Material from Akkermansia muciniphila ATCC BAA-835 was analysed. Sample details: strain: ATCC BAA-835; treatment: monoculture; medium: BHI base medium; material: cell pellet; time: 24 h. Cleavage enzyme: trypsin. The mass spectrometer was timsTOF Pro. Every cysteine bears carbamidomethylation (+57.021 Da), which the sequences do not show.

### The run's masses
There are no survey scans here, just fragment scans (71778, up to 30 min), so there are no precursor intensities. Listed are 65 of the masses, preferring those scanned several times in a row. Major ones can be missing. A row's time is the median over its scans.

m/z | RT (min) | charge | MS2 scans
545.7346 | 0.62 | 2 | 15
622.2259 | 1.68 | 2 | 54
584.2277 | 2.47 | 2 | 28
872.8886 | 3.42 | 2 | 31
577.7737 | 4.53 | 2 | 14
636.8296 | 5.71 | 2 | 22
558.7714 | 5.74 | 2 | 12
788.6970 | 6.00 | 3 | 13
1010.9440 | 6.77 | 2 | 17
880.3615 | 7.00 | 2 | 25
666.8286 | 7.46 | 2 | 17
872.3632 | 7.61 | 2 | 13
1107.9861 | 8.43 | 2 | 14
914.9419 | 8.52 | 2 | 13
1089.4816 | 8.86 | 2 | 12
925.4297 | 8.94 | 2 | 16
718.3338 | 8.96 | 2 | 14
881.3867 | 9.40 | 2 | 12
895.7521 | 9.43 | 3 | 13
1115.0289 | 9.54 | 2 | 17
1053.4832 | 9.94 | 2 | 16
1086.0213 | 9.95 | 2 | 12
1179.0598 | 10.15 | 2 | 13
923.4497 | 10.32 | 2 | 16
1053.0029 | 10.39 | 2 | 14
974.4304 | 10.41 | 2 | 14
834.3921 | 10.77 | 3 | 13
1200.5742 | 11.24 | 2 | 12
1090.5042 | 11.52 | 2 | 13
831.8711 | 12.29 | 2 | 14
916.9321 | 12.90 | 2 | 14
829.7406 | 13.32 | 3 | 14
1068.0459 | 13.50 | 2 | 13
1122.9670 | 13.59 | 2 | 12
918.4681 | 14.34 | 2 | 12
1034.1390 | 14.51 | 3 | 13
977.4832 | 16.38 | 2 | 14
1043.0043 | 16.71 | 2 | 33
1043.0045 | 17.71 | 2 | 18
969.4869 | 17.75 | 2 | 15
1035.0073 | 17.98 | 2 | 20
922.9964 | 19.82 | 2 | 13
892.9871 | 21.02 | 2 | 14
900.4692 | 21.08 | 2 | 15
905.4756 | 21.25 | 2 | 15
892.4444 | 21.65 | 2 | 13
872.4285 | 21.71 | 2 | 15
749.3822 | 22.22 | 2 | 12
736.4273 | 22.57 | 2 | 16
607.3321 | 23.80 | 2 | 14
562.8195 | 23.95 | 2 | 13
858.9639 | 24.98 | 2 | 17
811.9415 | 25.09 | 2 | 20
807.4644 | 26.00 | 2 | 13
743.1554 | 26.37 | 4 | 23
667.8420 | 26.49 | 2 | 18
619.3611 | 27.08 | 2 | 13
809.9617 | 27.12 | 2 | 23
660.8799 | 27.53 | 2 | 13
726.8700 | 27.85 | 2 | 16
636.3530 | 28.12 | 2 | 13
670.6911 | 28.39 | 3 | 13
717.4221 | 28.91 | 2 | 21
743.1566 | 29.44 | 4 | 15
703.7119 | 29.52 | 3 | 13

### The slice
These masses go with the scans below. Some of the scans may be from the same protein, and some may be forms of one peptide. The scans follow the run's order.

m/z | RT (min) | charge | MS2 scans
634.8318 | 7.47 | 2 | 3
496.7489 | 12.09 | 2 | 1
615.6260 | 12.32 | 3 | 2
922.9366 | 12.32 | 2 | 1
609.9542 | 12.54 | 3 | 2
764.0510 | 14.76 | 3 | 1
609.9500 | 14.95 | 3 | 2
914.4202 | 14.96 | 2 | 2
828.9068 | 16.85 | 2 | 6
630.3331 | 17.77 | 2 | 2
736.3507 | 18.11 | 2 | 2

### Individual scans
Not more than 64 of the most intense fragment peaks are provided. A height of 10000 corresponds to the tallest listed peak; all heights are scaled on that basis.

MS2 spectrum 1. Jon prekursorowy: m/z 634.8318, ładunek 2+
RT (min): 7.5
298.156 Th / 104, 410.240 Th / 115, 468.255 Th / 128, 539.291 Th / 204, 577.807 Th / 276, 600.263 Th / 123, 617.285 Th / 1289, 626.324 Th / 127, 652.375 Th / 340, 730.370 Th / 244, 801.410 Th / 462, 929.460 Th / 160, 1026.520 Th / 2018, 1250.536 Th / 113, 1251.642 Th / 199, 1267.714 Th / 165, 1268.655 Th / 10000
Peak labels:
int PQAI	410.240
b5	468.255
b6	539.291
y10++	577.807
y5-NH3	600.263
y5	617.285
p-NH3++	626.324
b7	652.375
y6	730.370
y7	801.410
y8	929.460
y9	1026.520
p	1268.655
Peptide candidates:
1. GGKPQAIPESER [0.99]

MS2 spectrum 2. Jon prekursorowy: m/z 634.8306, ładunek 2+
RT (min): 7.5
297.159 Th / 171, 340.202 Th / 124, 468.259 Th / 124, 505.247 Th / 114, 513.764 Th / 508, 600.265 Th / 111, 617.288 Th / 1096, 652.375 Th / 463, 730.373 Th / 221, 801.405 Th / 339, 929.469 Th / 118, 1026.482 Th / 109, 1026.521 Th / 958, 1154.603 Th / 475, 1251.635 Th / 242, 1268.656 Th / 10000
Same precursor as scan 1 and at about the same time. The peaks in common include scan 1's b5, b7, y5, y6, y7, y8 and y9.
Peak labels:
b4	340.202
b5	468.259
y9-NH3++	505.247
y9++	513.764
y5-NH3	600.265
y5	617.288
b7	652.375
y6	730.373
y7	801.405
y8	929.469
y9	1026.521
y10	1154.603
p	1268.656
Peptide candidates:
1. GGKPQAIPESER [0.99]

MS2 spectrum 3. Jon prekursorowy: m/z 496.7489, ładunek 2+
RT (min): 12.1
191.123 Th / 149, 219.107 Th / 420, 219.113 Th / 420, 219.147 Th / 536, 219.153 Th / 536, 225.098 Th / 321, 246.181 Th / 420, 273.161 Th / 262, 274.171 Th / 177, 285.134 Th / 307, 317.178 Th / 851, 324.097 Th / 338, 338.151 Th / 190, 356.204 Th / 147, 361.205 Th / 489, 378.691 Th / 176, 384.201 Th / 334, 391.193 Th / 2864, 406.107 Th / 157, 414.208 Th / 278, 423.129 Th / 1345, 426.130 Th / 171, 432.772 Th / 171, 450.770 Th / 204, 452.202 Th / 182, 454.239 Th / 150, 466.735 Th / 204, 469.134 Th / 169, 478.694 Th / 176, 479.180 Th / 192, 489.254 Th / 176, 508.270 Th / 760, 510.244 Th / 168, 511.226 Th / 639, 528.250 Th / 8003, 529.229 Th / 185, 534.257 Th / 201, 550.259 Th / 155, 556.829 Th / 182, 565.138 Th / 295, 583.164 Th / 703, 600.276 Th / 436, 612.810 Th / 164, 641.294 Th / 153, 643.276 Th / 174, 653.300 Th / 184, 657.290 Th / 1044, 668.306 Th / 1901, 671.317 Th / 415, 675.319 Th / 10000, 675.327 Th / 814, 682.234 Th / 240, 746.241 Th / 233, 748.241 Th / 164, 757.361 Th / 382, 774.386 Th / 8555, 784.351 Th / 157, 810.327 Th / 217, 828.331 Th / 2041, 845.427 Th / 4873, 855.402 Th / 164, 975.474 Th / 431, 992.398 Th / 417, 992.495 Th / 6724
Peak labels:
b2	219.113
int HS	225.098
int FH	285.134
y6-H2O++	378.691
int VFH	384.201
y3	391.193
y7-H2O++	414.208
y4-H2O	510.244
y4-NH3	511.226
y4	528.250
y5	675.319
y6-NH3	757.361
y6	774.386
y7	845.427
p	992.495
Peptide candidates:
1. FAVFHSER [0.99]

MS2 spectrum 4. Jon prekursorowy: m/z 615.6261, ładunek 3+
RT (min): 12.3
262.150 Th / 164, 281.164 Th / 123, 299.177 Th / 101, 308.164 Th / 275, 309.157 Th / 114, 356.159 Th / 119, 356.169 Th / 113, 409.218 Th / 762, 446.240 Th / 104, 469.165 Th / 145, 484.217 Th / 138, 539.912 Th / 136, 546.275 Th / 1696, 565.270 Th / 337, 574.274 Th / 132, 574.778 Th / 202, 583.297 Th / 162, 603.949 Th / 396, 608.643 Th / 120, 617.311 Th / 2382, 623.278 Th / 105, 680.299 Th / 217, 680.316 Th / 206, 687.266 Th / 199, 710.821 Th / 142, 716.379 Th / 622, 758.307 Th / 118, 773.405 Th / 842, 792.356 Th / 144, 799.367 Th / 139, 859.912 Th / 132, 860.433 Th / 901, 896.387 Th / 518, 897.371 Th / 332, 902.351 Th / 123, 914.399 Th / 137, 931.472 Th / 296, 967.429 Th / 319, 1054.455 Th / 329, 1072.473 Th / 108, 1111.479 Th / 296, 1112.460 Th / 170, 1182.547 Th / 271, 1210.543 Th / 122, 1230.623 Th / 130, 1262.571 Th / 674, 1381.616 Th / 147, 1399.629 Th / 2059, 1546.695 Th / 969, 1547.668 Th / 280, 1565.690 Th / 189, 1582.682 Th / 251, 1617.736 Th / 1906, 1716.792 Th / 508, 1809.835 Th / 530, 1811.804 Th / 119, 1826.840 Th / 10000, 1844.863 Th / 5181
Peak labels:
y2	262.150
b3-H2O	281.164
y5++	309.157
int AFH	356.169
y3	409.218
b4	446.240
int HDTD	469.165
b9-H2O++	484.217
y15+++	539.912
y4	546.275
y11-H2O++	565.270
y11++	574.274
b5	583.297
y5	617.311
y12-NH3++	623.278
b6-H2O	680.316
y6	716.379
y7	773.405
b15++	792.356
b7	799.367
y8	860.433
b8-H2O	896.387
b8-NH3	897.371
b8	914.399
y9	931.472
b9-H2O	967.429
b10-H2O	1054.455
b10	1072.473
b11-H2O	1111.479
b11-NH3	1112.460
b12-H2O	1210.543
y12	1262.571
y13-H2O	1381.616
y13	1399.629
y14	1546.695
b15-H2O	1565.690
y15	1617.736
y16	1716.792
p	1844.863
Peptide candidates:
1. QVAFHDTDASGVAHFSR [0.99]

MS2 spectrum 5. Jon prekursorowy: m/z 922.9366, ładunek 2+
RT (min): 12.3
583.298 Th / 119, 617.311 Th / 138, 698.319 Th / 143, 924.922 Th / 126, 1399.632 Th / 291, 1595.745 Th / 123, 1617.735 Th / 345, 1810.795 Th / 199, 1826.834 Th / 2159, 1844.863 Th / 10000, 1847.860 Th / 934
Same neutral mass as scan 4, in a different charge state and at about the same time. Recurring here: scan 4's b5, y5, y13 and y15.
Peak labels:
b5	583.298
y5	617.311
b6	698.319
y13	1399.632
y15	1617.735
p	1844.863
Peptide candidates:
1. QVAFHDTDASGVAHFSR [0.90]

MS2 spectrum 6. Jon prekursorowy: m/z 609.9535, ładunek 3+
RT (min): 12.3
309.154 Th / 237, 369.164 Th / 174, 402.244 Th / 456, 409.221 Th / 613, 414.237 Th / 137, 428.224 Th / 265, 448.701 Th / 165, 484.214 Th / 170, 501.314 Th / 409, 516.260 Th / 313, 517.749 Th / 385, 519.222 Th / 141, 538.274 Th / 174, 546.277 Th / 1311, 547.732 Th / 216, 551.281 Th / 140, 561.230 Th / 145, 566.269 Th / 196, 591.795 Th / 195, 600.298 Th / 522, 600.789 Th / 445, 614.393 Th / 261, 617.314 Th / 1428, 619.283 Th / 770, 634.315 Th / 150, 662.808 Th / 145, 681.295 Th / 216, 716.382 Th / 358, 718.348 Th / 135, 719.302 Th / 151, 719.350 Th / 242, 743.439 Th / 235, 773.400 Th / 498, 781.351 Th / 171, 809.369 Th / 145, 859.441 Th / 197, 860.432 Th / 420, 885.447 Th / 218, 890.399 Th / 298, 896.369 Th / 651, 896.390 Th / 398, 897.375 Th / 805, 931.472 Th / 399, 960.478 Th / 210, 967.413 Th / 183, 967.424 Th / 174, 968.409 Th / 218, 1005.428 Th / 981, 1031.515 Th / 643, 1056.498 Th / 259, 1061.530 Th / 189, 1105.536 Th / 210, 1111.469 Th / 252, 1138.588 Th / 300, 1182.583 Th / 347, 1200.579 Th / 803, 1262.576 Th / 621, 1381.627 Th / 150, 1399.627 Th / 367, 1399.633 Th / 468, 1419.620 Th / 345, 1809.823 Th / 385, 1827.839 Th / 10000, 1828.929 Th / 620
Against scan 4, the neutral mass is about 17.02 Da lighter. The peaks in common include scan 4's y4, y5, y6, y7, y8, y9, y12 and y13. Shifted by that mass: scan 4's b5 to 566.269, b8 to 897.375.
Peak labels:
y3	409.221
b10-H2O++	519.222
a5	538.274
y4	546.277
b11-H2O++	547.732
b5	566.269
y5-NH3	600.298
y5	617.314
b6	681.295
y6	716.382
y7	773.400
y15++	809.369
y8	860.432
b8	897.375
y9	931.472
b9	968.409
y12	1262.576
y13-H2O	1381.627
y13	1399.633
b14	1419.620
p	1827.839
Peptide candidates:
1. (-17.03)-QVAFHDTDASGVAHFSR [0.99]

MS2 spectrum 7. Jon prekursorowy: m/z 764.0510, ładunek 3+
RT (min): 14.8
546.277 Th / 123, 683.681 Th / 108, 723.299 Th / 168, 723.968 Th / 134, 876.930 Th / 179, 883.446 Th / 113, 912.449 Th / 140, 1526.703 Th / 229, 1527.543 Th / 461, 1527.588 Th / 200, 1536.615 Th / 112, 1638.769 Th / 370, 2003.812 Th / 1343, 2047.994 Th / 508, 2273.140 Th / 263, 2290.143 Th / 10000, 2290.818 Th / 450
Peak labels:
b16++	883.446
y14	1638.769
y18	2047.994
p	2290.143
Peptide candidates:
1. GGKPQAIPESERECLISGFSK [0.60]

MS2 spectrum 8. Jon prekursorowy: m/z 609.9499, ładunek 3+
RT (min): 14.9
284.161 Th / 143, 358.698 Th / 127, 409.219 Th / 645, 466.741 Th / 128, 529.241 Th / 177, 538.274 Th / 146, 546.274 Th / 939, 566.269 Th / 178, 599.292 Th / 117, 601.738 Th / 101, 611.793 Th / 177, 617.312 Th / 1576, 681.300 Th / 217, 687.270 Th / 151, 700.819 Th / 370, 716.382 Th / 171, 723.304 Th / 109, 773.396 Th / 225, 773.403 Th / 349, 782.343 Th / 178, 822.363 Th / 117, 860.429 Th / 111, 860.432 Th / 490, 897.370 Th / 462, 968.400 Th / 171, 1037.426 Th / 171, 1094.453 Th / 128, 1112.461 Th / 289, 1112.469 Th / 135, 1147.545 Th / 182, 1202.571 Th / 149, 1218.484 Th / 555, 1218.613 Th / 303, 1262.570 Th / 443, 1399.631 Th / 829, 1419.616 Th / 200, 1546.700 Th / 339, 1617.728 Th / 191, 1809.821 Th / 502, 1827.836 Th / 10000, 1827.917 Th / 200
The same precursor as scan 6, but 3 min later. Shared peaks include scan 6's y3, y4, y5, y6, y7, y8, y12 and y13.
Peak labels:
y6++	358.698
y3	409.219
a5	538.274
y4	546.274
b5	566.269
y5	617.312
b6	681.300
y6	716.382
y7	773.403
b7	782.343
y8	860.432
b8	897.370
b9	968.400
b10-H2O	1037.426
b11-H2O	1094.453
b11	1112.461
y11	1147.545
y12	1262.570
y13	1399.631
b14	1419.616
y14	1546.700
y15	1617.728
p	1827.836
Peptide candidates:
1. (-17.03)-QVAFHDTDASGVAHFSR [0.99]

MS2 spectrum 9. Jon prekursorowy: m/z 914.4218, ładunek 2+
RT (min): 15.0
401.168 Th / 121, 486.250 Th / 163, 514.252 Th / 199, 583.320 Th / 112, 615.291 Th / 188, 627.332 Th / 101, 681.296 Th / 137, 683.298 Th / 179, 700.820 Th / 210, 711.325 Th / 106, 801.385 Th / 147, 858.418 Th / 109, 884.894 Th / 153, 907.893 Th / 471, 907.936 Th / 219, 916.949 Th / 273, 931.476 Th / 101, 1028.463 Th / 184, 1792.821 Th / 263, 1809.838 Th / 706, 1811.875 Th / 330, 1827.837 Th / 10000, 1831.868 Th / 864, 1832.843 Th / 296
Peak labels:
b6	681.296
y9	931.476
p	1827.837
Peptide candidates:
1. (-17.03)-QVAFHDTDASGVAHFSR [0.60]

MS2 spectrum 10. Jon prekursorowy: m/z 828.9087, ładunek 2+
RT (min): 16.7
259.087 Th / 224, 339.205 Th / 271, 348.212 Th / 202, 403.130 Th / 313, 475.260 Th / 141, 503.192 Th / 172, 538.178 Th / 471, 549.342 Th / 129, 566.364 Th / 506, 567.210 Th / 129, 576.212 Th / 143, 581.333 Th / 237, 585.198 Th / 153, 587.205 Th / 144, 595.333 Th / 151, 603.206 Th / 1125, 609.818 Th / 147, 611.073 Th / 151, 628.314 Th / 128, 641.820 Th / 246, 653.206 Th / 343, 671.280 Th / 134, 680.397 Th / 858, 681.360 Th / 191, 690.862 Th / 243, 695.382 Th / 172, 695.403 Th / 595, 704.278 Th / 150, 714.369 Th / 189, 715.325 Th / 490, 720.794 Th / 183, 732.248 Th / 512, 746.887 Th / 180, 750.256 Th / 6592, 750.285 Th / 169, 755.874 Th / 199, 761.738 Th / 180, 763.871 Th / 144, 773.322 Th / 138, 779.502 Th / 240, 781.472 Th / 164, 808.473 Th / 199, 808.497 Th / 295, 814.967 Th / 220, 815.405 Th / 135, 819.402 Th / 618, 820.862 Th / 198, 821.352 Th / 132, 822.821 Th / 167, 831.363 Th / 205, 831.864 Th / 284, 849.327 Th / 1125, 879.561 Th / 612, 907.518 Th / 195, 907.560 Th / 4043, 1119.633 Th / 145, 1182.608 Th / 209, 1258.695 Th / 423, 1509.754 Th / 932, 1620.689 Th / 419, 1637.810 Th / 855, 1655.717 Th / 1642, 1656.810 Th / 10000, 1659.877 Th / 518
Peak labels: -
Peptide candidates: none found

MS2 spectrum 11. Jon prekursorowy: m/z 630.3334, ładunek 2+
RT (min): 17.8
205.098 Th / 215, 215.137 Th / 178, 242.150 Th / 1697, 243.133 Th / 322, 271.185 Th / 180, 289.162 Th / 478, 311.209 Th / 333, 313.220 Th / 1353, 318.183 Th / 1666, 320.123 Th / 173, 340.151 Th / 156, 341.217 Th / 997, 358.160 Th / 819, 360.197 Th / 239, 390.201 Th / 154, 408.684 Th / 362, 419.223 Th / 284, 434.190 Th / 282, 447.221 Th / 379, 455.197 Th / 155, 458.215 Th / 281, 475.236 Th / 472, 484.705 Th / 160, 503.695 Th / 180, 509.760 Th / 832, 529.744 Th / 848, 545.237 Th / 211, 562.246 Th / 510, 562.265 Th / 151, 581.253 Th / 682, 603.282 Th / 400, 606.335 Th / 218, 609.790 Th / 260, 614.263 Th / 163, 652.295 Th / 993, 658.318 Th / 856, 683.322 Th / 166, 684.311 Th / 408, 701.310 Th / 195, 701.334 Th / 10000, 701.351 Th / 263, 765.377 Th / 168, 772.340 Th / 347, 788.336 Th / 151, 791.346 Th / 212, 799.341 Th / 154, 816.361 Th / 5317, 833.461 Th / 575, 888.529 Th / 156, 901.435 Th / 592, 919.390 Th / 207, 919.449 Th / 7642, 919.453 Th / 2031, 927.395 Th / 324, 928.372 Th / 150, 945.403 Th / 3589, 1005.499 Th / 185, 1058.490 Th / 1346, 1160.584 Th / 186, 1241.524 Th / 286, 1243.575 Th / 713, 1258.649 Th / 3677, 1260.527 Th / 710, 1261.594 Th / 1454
Peak labels: -
Peptide candidates: no peptide assigned

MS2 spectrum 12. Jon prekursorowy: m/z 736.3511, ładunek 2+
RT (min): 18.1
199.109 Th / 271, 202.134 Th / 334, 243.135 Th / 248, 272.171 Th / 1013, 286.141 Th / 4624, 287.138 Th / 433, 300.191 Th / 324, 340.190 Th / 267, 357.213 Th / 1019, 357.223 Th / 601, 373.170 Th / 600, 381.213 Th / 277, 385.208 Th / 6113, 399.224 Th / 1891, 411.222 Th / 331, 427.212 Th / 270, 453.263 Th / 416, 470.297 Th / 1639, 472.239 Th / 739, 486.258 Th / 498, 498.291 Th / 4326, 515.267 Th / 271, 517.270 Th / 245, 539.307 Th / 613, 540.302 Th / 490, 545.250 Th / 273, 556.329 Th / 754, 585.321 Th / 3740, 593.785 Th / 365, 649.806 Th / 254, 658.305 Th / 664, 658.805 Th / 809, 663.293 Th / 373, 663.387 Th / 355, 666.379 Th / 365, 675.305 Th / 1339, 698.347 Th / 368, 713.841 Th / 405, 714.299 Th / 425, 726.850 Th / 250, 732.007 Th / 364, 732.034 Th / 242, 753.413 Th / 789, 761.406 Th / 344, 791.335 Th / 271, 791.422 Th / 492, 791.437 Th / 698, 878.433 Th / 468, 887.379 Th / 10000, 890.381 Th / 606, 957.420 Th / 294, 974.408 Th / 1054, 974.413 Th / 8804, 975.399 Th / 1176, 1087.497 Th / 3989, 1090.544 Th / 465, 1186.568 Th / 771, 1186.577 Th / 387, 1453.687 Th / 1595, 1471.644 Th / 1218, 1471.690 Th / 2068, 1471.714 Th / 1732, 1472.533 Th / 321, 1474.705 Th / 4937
Peak labels:
y2	272.171
b3	286.141
int VLS	300.191
a4	357.213
b4	385.208
a5	470.297
b5	498.291
y4	515.267
b6	585.321
y10++	593.785
y11++	658.305
y11++ 13C	658.805
y5	675.305
y7	887.379
b9	957.420
y8	974.413
y9	1087.497
y10	1186.568
p	1471.690
Peptide candidates:
1. GVEVLSPDCGWPR [0.99]

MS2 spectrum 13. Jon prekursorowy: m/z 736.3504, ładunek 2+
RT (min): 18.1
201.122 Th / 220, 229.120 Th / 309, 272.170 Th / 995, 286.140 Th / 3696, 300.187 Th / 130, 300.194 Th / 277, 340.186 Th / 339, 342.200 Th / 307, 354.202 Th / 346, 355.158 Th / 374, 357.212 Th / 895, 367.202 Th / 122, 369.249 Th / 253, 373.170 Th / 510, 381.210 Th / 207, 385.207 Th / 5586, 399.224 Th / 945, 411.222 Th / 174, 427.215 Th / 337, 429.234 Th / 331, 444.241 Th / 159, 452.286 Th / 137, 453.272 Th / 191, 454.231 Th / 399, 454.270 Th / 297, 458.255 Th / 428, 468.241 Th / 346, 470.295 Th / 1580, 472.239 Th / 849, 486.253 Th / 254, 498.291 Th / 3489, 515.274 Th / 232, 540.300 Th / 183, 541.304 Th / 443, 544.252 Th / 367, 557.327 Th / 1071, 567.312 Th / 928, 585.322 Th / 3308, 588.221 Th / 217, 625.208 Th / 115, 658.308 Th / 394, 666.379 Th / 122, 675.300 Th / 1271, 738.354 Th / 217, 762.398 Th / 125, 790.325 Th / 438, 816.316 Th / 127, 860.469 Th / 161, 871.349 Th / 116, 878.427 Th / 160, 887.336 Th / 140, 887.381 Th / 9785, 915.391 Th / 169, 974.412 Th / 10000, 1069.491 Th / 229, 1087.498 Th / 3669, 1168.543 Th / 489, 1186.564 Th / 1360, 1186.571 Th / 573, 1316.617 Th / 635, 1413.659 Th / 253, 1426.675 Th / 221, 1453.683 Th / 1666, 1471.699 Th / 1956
Same precursor as scan 12 and at about the same time. The peaks in common include that scan's y2, y4, y5, y7, y8, y9, y10 and y11++.
Peak labels:
int LS	201.122
int VE	229.120
y2	272.170
b3	286.140
int EVL	342.200
a4	357.212
b4-H2O	367.202
b4	385.207
int EVLS	429.234
y3	458.255
a5	470.295
b5	498.291
y4	515.274
y9++	544.252
a6	557.327
b6-H2O	567.312
b6	585.322
y11++	658.308
y5	675.300
y6	790.325
y7	887.381
y8	974.412
y9-H2O	1069.491
y9	1087.498
y10-H2O	1168.543
y10	1186.571
p	1471.699
Peptide candidates:
1. GVEVLSPDCGWPR [0.99]

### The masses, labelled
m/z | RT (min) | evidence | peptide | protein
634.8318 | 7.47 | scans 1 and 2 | GGKPQAIPESER | Thioesterase superfamily protein (B2UMU6)
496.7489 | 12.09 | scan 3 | FAVFHSER | Thioesterase superfamily protein (B2UMU6)
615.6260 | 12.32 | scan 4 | QVAFHDTDASGVAHFSR | Thioesterase superfamily protein (B2UMU6)
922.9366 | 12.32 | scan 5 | QVAFHDTDASGVAHFSR | Thioesterase superfamily protein (B2UMU6)
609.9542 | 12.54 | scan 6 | (-17.03)-QVAFHDTDASGVAHFSR | Thioesterase superfamily protein (B2UMU6)
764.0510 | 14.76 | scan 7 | GGKPQAIPESERECLISGFSK (uncertain) | Thioesterase superfamily protein (B2UMU6), if the peptide is right
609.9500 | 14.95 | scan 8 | (-17.03)-QVAFHDTDASGVAHFSR | Thioesterase superfamily protein (B2UMU6)
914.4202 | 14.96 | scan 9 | (-17.03)-QVAFHDTDASGVAHFSR (uncertain) | Thioesterase superfamily protein (B2UMU6), if the peptide is right
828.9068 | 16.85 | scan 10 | unknown | -
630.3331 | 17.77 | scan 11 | unknown | -
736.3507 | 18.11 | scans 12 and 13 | GVEVLSPDCGWPR | Thioesterase superfamily protein (B2UMU6)

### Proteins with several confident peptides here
- Scans 1, 2, 3, 4, 5, 6, 8, 12 and 13: 4 peptides of Thioesterase superfamily protein (Amuc_0310, B2UMU6). These scans cover residues 8-24, 41-53, 88-95 and 110-121 of its 136 residues. Scans 7 and 9 may belong here too.